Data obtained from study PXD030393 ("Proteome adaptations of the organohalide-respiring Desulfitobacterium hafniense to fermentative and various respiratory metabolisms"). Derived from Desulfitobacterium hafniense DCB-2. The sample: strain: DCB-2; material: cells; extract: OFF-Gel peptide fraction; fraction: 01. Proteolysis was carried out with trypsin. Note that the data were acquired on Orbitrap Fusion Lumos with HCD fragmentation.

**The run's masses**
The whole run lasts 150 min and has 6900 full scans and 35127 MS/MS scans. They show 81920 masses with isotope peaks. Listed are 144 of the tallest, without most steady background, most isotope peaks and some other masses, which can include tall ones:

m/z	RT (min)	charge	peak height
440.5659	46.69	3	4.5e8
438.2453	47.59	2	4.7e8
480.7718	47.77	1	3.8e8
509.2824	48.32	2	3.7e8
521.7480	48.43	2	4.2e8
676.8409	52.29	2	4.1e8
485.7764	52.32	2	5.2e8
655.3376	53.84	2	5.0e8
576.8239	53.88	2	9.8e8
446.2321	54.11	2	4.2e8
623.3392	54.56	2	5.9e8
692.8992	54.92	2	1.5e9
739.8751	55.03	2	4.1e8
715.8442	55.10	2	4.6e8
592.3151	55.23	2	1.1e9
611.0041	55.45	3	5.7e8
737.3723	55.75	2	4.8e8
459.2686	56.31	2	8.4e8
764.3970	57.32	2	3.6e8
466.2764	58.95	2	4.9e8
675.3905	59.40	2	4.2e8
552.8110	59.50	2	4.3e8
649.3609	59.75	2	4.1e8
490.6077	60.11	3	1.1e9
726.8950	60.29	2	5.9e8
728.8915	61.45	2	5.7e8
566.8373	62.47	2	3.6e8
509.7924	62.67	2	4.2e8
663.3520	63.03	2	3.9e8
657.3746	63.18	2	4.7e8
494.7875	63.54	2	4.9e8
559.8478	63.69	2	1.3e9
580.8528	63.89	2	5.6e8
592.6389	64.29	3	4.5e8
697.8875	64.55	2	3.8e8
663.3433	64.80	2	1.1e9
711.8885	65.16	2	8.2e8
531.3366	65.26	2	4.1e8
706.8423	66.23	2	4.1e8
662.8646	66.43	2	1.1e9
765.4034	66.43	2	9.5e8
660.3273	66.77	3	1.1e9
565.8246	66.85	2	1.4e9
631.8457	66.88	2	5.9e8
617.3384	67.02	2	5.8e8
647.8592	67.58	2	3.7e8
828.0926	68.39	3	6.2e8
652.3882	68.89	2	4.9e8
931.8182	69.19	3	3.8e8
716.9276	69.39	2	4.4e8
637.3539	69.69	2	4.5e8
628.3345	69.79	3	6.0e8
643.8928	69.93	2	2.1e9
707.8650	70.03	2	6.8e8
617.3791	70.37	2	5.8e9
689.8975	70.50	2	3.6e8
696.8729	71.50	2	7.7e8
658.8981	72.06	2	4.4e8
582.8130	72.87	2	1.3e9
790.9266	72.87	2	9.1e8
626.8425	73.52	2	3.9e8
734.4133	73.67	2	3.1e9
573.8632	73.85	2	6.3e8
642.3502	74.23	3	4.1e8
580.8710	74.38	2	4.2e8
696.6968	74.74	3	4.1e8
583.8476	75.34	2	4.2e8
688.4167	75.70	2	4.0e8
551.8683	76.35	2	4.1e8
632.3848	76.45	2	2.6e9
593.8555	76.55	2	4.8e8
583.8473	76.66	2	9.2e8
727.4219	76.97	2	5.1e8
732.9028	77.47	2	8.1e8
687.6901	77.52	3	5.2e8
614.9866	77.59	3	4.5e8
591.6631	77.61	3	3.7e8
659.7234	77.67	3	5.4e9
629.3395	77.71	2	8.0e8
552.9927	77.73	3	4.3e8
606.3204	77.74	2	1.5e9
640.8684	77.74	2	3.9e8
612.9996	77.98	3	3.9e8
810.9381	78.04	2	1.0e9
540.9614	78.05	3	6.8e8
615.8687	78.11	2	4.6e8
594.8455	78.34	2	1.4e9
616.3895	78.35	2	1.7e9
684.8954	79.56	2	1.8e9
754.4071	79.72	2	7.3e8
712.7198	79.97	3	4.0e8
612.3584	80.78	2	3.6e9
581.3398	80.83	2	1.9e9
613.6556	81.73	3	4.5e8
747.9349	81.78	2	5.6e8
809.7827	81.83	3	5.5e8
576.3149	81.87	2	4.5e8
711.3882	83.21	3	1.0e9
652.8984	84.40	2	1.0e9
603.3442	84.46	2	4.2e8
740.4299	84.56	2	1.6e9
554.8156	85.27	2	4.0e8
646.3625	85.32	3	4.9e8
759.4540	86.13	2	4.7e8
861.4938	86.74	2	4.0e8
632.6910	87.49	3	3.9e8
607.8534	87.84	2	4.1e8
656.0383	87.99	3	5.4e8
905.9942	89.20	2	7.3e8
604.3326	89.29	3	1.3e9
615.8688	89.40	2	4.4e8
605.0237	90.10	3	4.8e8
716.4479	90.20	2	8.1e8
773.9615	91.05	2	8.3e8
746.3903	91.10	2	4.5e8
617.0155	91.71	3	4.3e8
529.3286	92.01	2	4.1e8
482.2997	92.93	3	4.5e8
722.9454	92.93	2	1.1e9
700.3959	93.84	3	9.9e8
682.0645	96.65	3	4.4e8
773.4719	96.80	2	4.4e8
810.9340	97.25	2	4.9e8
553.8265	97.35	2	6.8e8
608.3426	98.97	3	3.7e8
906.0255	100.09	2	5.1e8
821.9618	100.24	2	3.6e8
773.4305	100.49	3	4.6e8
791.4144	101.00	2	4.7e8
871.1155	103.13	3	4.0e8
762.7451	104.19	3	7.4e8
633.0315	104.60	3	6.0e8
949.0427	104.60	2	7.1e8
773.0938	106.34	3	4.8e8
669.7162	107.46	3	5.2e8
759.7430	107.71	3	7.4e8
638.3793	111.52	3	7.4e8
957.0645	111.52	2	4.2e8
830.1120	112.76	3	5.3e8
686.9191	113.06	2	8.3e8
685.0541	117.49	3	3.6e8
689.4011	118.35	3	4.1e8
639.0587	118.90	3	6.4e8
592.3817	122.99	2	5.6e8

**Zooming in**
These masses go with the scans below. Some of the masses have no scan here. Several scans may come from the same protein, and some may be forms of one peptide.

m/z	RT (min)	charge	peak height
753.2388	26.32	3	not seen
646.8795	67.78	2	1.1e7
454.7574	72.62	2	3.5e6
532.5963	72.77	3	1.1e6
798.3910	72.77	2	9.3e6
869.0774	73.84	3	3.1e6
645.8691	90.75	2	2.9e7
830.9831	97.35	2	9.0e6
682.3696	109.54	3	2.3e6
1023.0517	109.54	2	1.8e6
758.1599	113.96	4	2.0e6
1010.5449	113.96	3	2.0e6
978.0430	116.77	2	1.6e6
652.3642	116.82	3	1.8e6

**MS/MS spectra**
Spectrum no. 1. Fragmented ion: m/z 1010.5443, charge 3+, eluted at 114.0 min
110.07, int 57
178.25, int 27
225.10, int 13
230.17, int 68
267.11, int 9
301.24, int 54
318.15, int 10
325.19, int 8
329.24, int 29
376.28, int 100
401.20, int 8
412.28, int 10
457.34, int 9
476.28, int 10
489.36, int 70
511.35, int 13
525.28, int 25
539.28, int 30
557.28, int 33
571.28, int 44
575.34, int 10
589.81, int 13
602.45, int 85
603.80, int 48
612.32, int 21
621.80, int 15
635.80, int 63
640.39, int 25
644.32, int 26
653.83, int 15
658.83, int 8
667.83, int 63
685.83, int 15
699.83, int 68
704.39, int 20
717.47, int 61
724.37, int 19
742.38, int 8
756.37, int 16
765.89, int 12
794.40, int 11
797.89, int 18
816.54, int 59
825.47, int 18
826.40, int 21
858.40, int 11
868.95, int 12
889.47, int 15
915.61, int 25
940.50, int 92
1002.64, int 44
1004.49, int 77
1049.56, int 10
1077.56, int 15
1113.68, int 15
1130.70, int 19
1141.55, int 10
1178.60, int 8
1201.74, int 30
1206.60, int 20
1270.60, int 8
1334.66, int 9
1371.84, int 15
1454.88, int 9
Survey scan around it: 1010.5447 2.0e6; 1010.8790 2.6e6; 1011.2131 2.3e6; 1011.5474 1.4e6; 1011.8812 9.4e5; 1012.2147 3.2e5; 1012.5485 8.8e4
Fragment ions:
| m/z | ion |
|---|---|
| 376.28 | y1 +K(+229.16) |
| 489.36 | y2 +I |
| 602.45 | y3 +I |
| 717.47 | y4 +D |
| 816.54 | y5 +V |
| 915.61 | y6 +V |
| 1002.64 | y7 +S |
| 1130.70 | y8 +Q |
| 1201.74 | y9 +A |
| 1371.84 | y11 +GL |
| 329.24 | b1 +(+229.16)-V |
| 476.28 | b2 +M(+15.99) |
| 575.34 | b3 +V |
| 704.39 | b4 +E |
| 889.47 | b6 +GQ |
| 1004.49 | b7 +D |
| 1141.55 | b8 +H |
| 571.28 | b8^2 |
| 1270.60 | b9 +E |
| 635.80 | b9^2 |
| 699.83 | b10^2 +Q |
| 756.37 | b11^2 +L |
| 858.40 | b13^2 +M(+15.99)G |
| 1113.68 | y8-NH3 |
| 1454.88 | y12-CH4SO |
| 412.28 | b2-CH4SO |
| 511.35 | b3-CH4SO |
| 640.39 | b4-CH4SO |
| 825.47 | b6-CH4SO |
| 940.50 | b7-CH4SO |
| 1077.56 | b8-CH4SO |
| 1206.60 | b9-CH4SO |
| 1334.66 | b10-CH4SO |
| 301.24 | a1 |
| 267.11 | int. HE |
| 318.15 | int. LM(+15.99)G |
| 401.20 | int. SVVD |
| 110.07 | immonium H |
| 230.17 | cleaved tag |
Candidate: (+229.16)-VM(+15.99)VEGQDHEQLM(+15.99)GLAQSVVDIIK(+229.16) - 99%

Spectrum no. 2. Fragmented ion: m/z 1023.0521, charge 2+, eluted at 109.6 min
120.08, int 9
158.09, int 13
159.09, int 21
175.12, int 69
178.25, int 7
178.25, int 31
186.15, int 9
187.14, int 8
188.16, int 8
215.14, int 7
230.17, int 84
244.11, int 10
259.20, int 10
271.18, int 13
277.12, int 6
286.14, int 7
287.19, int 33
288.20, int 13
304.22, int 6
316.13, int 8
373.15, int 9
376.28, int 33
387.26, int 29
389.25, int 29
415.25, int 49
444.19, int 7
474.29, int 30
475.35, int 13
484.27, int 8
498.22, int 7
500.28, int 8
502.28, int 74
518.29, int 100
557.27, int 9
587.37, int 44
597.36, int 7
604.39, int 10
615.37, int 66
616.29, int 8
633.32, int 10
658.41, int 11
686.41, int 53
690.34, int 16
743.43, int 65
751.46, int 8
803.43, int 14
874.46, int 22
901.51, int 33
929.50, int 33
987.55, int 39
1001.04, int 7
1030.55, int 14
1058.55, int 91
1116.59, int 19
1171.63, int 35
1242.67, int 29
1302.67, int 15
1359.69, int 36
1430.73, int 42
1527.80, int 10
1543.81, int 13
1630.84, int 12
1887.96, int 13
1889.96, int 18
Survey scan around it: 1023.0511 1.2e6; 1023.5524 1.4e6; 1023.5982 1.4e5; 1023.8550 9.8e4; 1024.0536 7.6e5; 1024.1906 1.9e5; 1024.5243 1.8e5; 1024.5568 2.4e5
Fragment ions:
| m/z | ion |
|---|---|
| 175.12 | y1 +R |
| 288.20 | y2 +L |
| 389.25 | y3 +T |
| 518.29 | y4 +E |
| 633.32 | y5 +D |
| 690.34 | y6 +G |
| 803.43 | y7 +L |
| 874.46 | y8 +A |
| 987.55 | y9 +L |
| 1116.59 | y10 +E |
| 1302.67 | y11 +W |
| 1359.69 | y12 +G |
| 1430.73 | y13 +A |
| 1543.81 | y14 +L |
| 1630.84 | y15 +S |
| 287.19 | b1 +(+229.16)-G |
| 415.25 | b2 +Q |
| 502.28 | b3 +S |
| 615.37 | b4 +L |
| 686.41 | b5 +A |
| 743.43 | b6 +G |
| 929.50 | b7 +W |
| 1058.55 | b8 +E |
| 1171.63 | b9 +L |
| 1242.67 | b10 +A |
| 1527.80 | b13 +LGD |
| 158.09 | y1-NH3 |
| 271.18 | y2-NH3 |
| 500.28 | y4-H2O |
| 616.29 | y5-NH3 |
| 484.27 | b3-H2O |
| 597.36 | b4-H2O |
| 259.20 | a1 |
| 387.26 | a2 |
| 474.29 | a3 |
| 587.37 | a4 |
| 658.41 | a5 |
| 901.51 | a7 |
| 1030.55 | a8 |
| 187.14 | int. TL-CO |
| 215.14 | int. TL |
| 244.11 | int. GW |
| 286.14 | int. LGD |
| 316.13 | int. WE |
| 373.15 | int. GWE |
| 444.19 | int. AGWE |
| 159.09 | immonium W |
| 230.17 | cleaved tag |
Candidate: (+229.16)-GQSLAGWELALGDETLR - 99%

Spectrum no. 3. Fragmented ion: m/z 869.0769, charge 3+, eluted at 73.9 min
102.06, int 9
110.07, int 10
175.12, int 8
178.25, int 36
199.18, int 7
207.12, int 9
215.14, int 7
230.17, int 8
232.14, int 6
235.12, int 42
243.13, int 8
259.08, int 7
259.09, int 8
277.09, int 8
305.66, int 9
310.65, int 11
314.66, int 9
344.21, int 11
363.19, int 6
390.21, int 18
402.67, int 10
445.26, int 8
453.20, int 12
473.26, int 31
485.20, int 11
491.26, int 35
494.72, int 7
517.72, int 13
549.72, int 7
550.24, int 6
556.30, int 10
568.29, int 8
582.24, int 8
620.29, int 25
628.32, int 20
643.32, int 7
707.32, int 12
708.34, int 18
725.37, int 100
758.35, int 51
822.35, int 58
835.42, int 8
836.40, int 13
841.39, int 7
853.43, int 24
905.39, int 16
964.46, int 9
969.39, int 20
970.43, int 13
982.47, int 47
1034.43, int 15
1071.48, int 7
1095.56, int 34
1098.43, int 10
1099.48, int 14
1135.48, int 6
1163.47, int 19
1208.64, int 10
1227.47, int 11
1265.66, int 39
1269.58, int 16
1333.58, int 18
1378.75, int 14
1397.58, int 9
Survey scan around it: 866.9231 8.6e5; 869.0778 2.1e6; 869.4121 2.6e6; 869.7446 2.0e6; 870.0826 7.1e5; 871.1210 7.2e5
Fragment ions:
| m/z | ion |
|---|---|
| 175.12 | y1 +R |
| 232.14 | y2 +G |
| 390.21 | y4 +SA |
| 491.26 | y5 +T |
| 628.32 | y6 +H |
| 314.66 | y6^2 |
| 725.37 | y7 +P |
| 363.19 | y7^2 |
| 853.43 | y8 +Q |
| 982.47 | y9 +E |
| 1095.56 | y10 +I |
| 1208.64 | y11 +L |
| 1265.66 | y12 +G |
| 1378.75 | y13 +L |
| 344.21 | b1 +(+229.16)-N |
| 473.26 | b2 +E |
| 620.29 | b3 +M(+15.99) |
| 707.32 | b4 +S |
| 822.35 | b5 +D |
| 969.39 | b6 +M(+15.99) |
| 1098.43 | b7 +E |
| 1227.47 | b8 +E |
| 1397.58 | b10 +LG |
| 305.66 | y6-H2O^2 |
| 708.34 | y7-NH3 |
| 835.42 | y8-H2O |
| 836.40 | y8-NH3 |
| 964.46 | y9-H2O |
| 556.30 | b3-CH4SO |
| 643.32 | b4-CH4SO |
| 758.35 | b5-CH4SO |
| 905.39 | b6-CH4SO |
| 1034.43 | b7-CH4SO |
| 1163.47 | b8-CH4SO |
| 1333.58 | b10-CH4SO |
| 445.26 | a2 |
| 207.12 | int. PH-CO |
| 215.14 | int. EL-CO |
| 235.12 | int. PH |
| 243.13 | int. EL |
| 259.08 | int. EM(+15.99)-H2O |
| 259.09 | int. EE |
| 277.09 | int. EM(+15.99) |
| 102.06 | immonium E |
| 110.07 | immonium H |
| 230.17 | cleaved tag |
Candidate: (+229.16)-NEM(+15.99)SDM(+15.99)EELGLIEQPHTSAGR - 99%

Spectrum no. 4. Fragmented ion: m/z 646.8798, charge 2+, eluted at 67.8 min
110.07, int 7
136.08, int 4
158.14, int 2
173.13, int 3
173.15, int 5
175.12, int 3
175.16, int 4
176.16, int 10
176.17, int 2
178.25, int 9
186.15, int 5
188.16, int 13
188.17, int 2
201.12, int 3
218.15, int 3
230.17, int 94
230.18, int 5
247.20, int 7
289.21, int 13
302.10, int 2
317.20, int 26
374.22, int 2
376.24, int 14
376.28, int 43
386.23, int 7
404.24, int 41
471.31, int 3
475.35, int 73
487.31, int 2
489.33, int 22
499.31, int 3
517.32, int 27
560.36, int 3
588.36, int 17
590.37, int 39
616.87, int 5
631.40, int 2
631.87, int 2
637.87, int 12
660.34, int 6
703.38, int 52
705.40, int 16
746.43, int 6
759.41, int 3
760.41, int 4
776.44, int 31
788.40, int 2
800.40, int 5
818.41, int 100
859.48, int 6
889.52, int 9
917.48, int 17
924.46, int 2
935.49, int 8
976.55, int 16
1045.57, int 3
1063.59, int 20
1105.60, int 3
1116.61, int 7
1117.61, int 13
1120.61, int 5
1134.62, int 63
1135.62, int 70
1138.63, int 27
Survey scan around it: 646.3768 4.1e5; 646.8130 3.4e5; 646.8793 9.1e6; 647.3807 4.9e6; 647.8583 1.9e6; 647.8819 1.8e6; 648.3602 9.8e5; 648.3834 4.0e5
Fragment ions:
| m/z | ion |
|---|---|
| 376.28 | y1 +K(+229.16) |
| 475.35 | y2 +V |
| 590.37 | y3 +D |
| 705.40 | y4 +D |
| 776.44 | y5 +A |
| 889.52 | y6 +I |
| 976.55 | y7 +S |
| 317.20 | b1 +(+229.16)-S |
| 404.24 | b2 +S |
| 517.32 | b3 +I |
| 588.36 | b4 +A |
| 703.38 | b5 +D |
| 818.41 | b6 +D |
| 917.48 | b7 +V |
| 759.41 | y5-NH3 |
| 386.23 | b2-H2O |
| 499.31 | b3-H2O |
| 800.40 | b6-H2O |
| 289.21 | a1 |
| 376.24 | a2 |
| 489.33 | a3 |
| 560.36 | a4 |
| 637.87 | p-H2O^2 |
| 173.13 | int. SI-CO |
| 201.12 | int. SI |
| 302.10 | int. ADD |
| 230.17 | cleaved tag |
Candidate: (+229.16)-SSIADDVK(+229.16) - 99%

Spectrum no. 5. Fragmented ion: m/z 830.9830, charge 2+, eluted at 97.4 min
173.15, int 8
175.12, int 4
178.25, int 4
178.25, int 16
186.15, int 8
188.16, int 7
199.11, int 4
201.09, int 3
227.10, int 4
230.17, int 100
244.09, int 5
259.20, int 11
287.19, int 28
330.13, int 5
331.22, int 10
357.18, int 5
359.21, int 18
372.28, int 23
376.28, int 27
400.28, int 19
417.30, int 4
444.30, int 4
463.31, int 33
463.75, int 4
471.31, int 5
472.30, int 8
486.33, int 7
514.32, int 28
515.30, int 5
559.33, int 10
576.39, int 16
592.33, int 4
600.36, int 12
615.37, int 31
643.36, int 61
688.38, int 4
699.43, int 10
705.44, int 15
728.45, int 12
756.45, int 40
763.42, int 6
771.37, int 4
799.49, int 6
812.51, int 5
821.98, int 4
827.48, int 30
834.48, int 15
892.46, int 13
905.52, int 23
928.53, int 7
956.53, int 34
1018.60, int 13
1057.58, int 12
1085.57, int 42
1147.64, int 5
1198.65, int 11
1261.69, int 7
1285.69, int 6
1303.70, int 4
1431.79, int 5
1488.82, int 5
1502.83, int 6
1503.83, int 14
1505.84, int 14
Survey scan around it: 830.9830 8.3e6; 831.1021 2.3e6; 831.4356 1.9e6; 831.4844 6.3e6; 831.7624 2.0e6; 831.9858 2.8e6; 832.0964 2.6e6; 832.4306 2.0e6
Fragment ions:
| m/z | ion |
|---|---|
| 376.28 | y1 +K(+229.16) |
| 463.31 | y2 +S |
| 576.39 | y3 +I |
| 705.44 | y4 +E |
| 834.48 | y5 +E |
| 905.52 | y6 +A |
| 1018.60 | y7 +L |
| 1147.64 | y8 +E |
| 1261.69 | y9 +N |
| 287.19 | b1 +(+229.16)-G |
| 400.28 | b2 +L |
| 514.32 | b3 +N |
| 643.36 | b4 +E |
| 756.45 | b5 +L |
| 827.48 | b6 +A |
| 956.53 | b7 +E |
| 1085.57 | b8 +E |
| 1198.65 | b9 +I |
| 1285.69 | b10 +S |
| 259.20 | a1 |
| 372.28 | a2 |
| 486.33 | a3 |
| 615.37 | a4 |
| 728.45 | a5 |
| 799.49 | a6 |
| 928.53 | a7 |
| 1057.58 | a8 |
| 821.98 | p-H2O^2 |
| 201.09 | int. AE |
| 244.09 | int. NE |
| 330.13 | int. AEE |
| 357.18 | int. LNE |
| 230.17 | cleaved tag |
Candidate: (+229.16)-GLNELAEEISK(+229.16) - 99%

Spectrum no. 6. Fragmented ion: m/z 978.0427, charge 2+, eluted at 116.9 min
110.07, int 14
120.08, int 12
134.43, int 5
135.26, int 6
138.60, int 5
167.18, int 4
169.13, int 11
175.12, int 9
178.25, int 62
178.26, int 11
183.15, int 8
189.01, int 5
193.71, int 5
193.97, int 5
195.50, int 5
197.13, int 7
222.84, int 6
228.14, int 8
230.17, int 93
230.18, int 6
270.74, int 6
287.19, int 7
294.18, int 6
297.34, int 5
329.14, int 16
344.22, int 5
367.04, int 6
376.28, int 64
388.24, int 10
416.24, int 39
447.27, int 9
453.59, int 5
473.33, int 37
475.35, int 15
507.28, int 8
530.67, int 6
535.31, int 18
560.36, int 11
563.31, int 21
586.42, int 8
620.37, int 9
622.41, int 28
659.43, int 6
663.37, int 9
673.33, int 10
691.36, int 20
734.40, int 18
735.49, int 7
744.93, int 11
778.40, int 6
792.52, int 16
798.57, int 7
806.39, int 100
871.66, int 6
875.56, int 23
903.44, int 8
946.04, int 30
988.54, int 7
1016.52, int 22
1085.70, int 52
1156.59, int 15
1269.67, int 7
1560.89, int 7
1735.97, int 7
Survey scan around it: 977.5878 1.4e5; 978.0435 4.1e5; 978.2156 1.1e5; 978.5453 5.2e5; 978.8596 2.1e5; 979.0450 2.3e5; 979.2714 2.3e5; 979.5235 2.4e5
Fragment ions:
| m/z | ion |
|---|---|
| 376.28 | y1 +K(+229.16) |
| 475.35 | y2 +V |
| 622.41 | y3 +F |
| 735.49 | y4 +L |
| 792.52 | y5 +G |
| 287.19 | b1 +(+229.16)-G |
| 416.24 | b2 +E |
| 563.31 | b3 +F |
| 691.36 | b4 +Q |
| 806.39 | b5 +D |
| 903.44 | b6 +P |
| 1016.52 | b7 +L |
| 875.56 | y6-CH4SO |
| 1085.70 | y8-CH4SO |
| 1156.59 | b9-CH4SO |
| 1269.67 | b10-CH4SO |
| 388.24 | a2 |
| 535.31 | a3 |
| 663.37 | a4 |
| 778.40 | a5 |
| 988.54 | a7 |
| 946.04 | p-CH4SO^2 |
| 120.08 | immonium F |
| 230.17 | cleaved tag |
Candidate: (+229.16)-GEFQDPLM(+15.99)GLFVK(+229.16) - 99%

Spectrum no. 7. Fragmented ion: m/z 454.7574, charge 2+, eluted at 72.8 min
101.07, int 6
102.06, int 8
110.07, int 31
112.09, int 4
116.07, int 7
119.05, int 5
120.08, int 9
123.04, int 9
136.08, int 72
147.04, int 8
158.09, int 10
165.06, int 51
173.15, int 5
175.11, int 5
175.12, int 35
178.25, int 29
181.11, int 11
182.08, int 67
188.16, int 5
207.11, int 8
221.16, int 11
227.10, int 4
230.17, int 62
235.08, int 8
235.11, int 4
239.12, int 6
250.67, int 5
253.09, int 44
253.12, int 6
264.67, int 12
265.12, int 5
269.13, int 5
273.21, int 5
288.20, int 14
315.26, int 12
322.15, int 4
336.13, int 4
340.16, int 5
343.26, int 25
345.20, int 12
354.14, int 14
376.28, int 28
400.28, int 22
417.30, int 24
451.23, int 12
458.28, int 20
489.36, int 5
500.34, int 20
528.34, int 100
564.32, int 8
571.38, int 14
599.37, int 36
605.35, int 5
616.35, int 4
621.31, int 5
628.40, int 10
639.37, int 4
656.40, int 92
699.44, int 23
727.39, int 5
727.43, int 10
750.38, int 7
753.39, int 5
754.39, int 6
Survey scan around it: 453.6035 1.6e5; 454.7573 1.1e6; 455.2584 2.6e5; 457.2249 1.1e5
Fragment ions:
| m/z | ion |
|---|---|
| 182.08 | y1 +Y |
| 253.12 | y2 +A |
| 343.26 | b1 +(+229.16)-L |
| 400.28 | b2 +G |
| 528.34 | b3 +Q |
| 599.37 | b4 +A |
| 656.40 | b5 +G |
| 727.43 | b6 +A |
| 235.11 | y2-H2O |
| 639.37 | b5-NH3 |
| 315.26 | a1 |
| 500.34 | a3 |
| 571.38 | a4 |
| 628.40 | a5 |
| 699.44 | a6 |
| 101.07 | immonium Q |
| 136.08 | immonium Y |
| 230.17 | cleaved tag |
Candidate: (+229.16)-LGQAGAY - 99%

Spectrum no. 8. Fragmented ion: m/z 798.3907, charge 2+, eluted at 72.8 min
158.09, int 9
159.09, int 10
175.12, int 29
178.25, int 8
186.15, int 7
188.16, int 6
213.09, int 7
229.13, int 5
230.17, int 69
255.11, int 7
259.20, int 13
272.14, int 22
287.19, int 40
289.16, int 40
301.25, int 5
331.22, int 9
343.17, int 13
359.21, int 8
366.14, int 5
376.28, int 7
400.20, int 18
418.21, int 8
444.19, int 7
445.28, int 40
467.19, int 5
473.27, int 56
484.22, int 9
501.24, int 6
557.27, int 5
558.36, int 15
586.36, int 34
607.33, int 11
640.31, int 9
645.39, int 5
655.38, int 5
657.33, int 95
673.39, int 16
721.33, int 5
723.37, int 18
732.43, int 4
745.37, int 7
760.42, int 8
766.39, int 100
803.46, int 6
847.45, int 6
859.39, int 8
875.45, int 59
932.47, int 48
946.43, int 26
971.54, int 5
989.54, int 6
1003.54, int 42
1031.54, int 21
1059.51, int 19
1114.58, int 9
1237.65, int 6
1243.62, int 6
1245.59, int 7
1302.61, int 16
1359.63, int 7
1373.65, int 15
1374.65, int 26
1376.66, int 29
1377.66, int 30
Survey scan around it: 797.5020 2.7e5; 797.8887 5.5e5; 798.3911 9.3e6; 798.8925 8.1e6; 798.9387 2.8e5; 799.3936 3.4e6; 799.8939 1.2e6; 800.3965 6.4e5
Fragment ions:
| m/z | ion |
|---|---|
| 175.12 | y1 +R |
| 289.16 | y2 +N |
| 418.21 | y3 +E |
| 721.33 | y6 +GVM(+15.99) |
| 287.19 | b1 +(+229.16)-G |
| 473.27 | b2 +W |
| 586.36 | b3 +I |
| 673.39 | b4 +S |
| 760.42 | b5 +S |
| 875.45 | b6 +D |
| 932.47 | b7 +G |
| 1031.54 | b8 +V |
| 158.09 | y1-NH3 |
| 272.14 | y2-NH3 |
| 400.20 | y3-H2O |
| 501.24 | y4-CH4SO |
| 657.33 | y6-CH4SO |
| 859.39 | y8-CH4SO |
| 946.43 | y9-CH4SO |
| 1059.51 | y10-CH4SO |
| 1245.59 | y11-CH4SO |
| 655.38 | b4-H2O |
| 1114.58 | b9-CH4SO |
| 1243.62 | b10-CH4SO |
| 259.20 | a1 |
| 445.28 | a2 |
| 558.36 | a3 |
| 645.39 | a4 |
| 732.43 | a5 |
| 847.45 | a6 |
| 1003.54 | a8 |
| 766.39 | p-CH4SO^2 |
| 159.09 | immonium W |
| 230.17 | cleaved tag |
Candidate: (+229.16)-GWISSDGVM(+15.99)ENR - 99%

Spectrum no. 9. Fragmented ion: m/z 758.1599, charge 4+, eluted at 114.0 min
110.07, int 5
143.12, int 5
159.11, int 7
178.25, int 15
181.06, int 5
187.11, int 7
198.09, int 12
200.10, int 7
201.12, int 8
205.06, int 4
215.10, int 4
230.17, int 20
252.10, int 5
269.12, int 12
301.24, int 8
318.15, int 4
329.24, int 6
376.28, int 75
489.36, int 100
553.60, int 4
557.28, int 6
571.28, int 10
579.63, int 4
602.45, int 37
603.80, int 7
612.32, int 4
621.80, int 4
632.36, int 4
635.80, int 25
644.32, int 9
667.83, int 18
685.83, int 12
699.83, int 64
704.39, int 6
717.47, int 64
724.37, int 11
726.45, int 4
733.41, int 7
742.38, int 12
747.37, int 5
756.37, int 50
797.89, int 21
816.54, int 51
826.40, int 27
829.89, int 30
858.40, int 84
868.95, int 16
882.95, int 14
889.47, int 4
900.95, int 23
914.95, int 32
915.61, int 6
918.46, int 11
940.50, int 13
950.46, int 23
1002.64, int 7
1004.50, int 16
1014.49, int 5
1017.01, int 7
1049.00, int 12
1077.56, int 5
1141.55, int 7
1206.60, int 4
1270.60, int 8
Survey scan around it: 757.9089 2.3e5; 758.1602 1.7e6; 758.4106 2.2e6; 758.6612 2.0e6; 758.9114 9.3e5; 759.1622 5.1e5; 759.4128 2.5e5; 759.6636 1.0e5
Same neutral mass as scan 1, in a different charge state and at about the same time. Shared peaks include that scan's b13^2, y1, y2, y3, y4, y5, y6 and y7.
Fragment ions:
| m/z | ion |
|---|---|
| 376.28 | y1 +K(+229.16) |
| 489.36 | y2 +I |
| 602.45 | y3 +I |
| 717.47 | y4 +D |
| 816.54 | y5 +V |
| 915.61 | y6 +V |
| 1002.64 | y7 +S |
| 329.24 | b1 +(+229.16)-V |
| 704.39 | b4 +M(+15.99)VE |
| 889.47 | b6 +GQ |
| 1004.50 | b7 +D |
| 1141.55 | b8 +H |
| 571.28 | b8^2 |
| 1270.60 | b9 +E |
| 635.80 | b9^2 |
| 699.83 | b10^2 +Q |
| 756.37 | b11^2 +L |
| 829.89 | b12^2 +M(+15.99) |
| 858.40 | b13^2 +G |
| 914.95 | b14^2 +L |
| 950.46 | b15^2 +A |
| 1014.49 | b16^2 +Q |
| 940.50 | b7-CH4SO |
| 1077.56 | b8-CH4SO |
| 1206.60 | b9-CH4SO |
| 747.37 | b11-H2O^2 |
| 1049.00 | b17-H2O^2 |
| 301.24 | a1 |
| 159.11 | int. SV-CO |
| 187.11 | int. SV |
| 200.10 | int. AQ |
| 205.06 | int. M(+15.99)G |
| 215.10 | int. VD |
| 318.15 | int. LM(+15.99)G |
| 110.07 | immonium H |
| 230.17 | cleaved tag |
Candidate: (+229.16)-VM(+15.99)VEGQDHEQLM(+15.99)GLAQSVVDIIK(+229.16) - 99%

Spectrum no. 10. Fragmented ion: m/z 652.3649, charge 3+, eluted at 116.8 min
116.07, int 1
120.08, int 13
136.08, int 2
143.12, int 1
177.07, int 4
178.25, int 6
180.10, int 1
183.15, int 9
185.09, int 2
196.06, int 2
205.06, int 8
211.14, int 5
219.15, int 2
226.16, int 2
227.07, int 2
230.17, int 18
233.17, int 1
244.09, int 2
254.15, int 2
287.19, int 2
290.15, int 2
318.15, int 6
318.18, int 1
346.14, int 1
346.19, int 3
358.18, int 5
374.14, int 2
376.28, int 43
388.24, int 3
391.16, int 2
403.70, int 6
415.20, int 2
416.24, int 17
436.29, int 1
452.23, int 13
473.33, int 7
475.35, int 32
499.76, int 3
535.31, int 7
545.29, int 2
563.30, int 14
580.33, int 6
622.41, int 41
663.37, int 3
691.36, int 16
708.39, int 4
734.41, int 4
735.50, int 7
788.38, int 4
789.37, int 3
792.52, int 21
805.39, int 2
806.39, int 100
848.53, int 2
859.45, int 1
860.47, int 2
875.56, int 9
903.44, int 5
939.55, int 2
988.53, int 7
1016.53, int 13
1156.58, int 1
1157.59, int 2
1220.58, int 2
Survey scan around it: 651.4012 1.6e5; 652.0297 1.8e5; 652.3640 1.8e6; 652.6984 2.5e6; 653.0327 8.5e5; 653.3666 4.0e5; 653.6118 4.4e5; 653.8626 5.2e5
The same neutral mass as scan 6, at another charge and at about the same time. Shared peaks include that scan's b5, b6, b7, y1, y2, y3, y4 and y5.
Fragment ions:
| m/z | ion |
|---|---|
| 376.28 | y1 +K(+229.16) |
| 475.35 | y2 +V |
| 622.41 | y3 +F |
| 735.50 | y4 +L |
| 792.52 | y5 +G |
| 939.55 | y6 +M(+15.99) |
| 287.19 | b1 +(+229.16)-G |
| 416.24 | b2 +E |
| 563.30 | b3 +F |
| 691.36 | b4 +Q |
| 806.39 | b5 +D |
| 903.44 | b6 +P |
| 1016.53 | b7 +L |
| 1220.58 | b9 +M(+15.99)G |
| 875.56 | y6-CH4SO |
| 545.29 | b3-H2O |
| 788.38 | b5-H2O |
| 789.37 | b5-NH3 |
| 1156.58 | b9-CH4SO |
| 388.24 | a2 |
| 535.31 | a3 |
| 663.37 | a4 |
| 988.53 | a7 |
| 177.07 | int. M(+15.99)G-CO |
| 183.15 | int. PL-CO |
| 205.06 | int. M(+15.99)G |
| 211.14 | int. PL |
| 244.09 | int. QD |
| 318.15 | int. LM(+15.99)G |
| 318.18 | int. GLF |
| 358.18 | int. PLM(+15.99) |
| 391.16 | int. FQD |
| 415.20 | int. PLM(+15.99)G |
| 120.08 | immonium F |
| 230.17 | cleaved tag |
| 1157.59 | b9-CH4SO+i |
Candidate: (+229.16)-GEFQDPLM(+15.99)GLFVK(+229.16) - 99%

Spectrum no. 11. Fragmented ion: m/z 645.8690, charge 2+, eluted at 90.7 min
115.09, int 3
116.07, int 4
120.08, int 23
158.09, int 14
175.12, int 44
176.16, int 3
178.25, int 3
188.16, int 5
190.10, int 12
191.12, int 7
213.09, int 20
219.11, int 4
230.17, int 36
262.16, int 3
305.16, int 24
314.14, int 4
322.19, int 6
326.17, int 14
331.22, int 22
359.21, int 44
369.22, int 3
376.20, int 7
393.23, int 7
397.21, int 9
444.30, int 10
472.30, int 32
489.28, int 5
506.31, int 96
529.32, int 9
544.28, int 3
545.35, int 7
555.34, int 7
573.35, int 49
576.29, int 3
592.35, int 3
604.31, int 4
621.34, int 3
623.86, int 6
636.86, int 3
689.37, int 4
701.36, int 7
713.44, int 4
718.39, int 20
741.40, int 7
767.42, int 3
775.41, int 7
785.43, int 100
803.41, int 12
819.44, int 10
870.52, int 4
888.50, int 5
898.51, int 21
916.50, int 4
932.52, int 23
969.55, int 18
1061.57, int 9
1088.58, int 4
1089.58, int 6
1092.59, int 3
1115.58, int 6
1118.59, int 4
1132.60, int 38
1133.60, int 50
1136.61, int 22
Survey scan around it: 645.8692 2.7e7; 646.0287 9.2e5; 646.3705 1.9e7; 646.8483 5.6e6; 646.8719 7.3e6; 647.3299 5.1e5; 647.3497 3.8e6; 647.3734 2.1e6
Fragment ions:
| m/z | ion |
|---|---|
| 175.12 | y1 +R |
| 322.19 | y2 +F |
| 393.23 | y3 +A |
| 506.31 | y4 +L |
| 621.34 | y5 +D |
| 718.39 | y6 +P |
| 819.44 | y7 +T |
| 932.52 | y8 +L |
| 359.21 | b1 +(+229.16)-E |
| 472.30 | b2 +L |
| 573.35 | b3 +T |
| 785.43 | b5 +PD |
| 898.51 | b6 +L |
| 969.55 | b7 +A |
| 158.09 | y1-NH3 |
| 305.16 | y2-NH3 |
| 376.20 | y3-NH3 |
| 489.28 | y4-NH3 |
| 604.31 | y5-NH3 |
| 701.36 | y6-NH3 |
| 555.34 | b3-H2O |
| 767.42 | b5-H2O |
| 331.22 | a1 |
| 444.30 | a2 |
| 545.35 | a3 |
| 870.52 | a6 |
| 636.86 | p-H2O^2 |
| 191.12 | int. AF-CO |
| 213.09 | int. PD |
| 219.11 | int. AF |
| 314.14 | int. TPD |
| 326.17 | int. PDL |
| 397.21 | int. PDLA |
| 544.28 | int. PDLAF |
| 120.08 | immonium F |
| 230.17 | cleaved tag |
Candidate: (+229.16)-ELTPDLAFR - 99%

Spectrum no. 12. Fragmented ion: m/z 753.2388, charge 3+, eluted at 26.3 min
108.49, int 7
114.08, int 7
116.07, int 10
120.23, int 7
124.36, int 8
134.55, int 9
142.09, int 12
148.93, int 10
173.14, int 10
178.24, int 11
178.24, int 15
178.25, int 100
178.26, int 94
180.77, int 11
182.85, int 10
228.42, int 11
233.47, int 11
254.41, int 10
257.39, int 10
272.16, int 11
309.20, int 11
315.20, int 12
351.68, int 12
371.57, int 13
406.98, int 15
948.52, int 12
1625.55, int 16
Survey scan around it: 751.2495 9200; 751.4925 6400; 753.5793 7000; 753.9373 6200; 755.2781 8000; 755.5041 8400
Fragment ions: no assignments
Candidate: unassigned

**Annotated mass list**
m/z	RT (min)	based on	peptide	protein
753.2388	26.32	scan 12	unknown	-
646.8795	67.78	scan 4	(+229.16)-SSIADDVK(+229.16)	hrcA
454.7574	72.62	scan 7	(+229.16)-LGQAGAY	glmM
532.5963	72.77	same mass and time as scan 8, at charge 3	(+229.16)-GWISSDGVM(+15.99)ENR	Uncharacterized protein (B8FVI8)
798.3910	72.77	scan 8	(+229.16)-GWISSDGVM(+15.99)ENR	Uncharacterized protein (B8FVI8)
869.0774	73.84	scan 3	(+229.16)-NEM(+15.99)SDM(+15.99)EELGLIEQPHTSAGR	hrcA
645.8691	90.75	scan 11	(+229.16)-ELTPDLAFR	glmM
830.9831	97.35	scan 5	(+229.16)-GLNELAEEISK(+229.16)	Uncharacterized protein (B8FVI8)
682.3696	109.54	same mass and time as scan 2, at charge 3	(+229.16)-GQSLAGWELALGDETLR	Uncharacterized protein (B8FVI8)
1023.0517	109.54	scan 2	(+229.16)-GQSLAGWELALGDETLR	Uncharacterized protein (B8FVI8)
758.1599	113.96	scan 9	(+229.16)-VM(+15.99)VEGQDHEQLM(+15.99)GLAQSVVDIIK(+229.16)	glmM
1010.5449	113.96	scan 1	(+229.16)-VM(+15.99)VEGQDHEQLM(+15.99)GLAQSVVDIIK(+229.16)	glmM
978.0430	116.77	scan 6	(+229.16)-GEFQDPLM(+15.99)GLFVK(+229.16)	Uncharacterized protein (B8FVI8)
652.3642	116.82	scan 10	(+229.16)-GEFQDPLM(+15.99)GLFVK(+229.16)	Uncharacterized protein (B8FVI8)

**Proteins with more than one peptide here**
- Scans 1, 7, 9 and 11: 3 peptides of Phosphoglucosamine mutase (glmM, Q24NW7). These scans cover residues 17-32 and 419-441 of its 445 residues.
- Scans 2, 5, 6, 8 and 10: 4 peptides of Uncharacterized protein (Dhaf_4385, B8FVI8). These scans cover residues 94-104, 113-125 and 144-172 of its 212 residues.
- Scans 3 and 4: 2 peptides of Heat-inducible transcription repressor HrcA (hrcA, B8FUN6). These scans cover residues 45-65 and 83-90 of its 345 residues.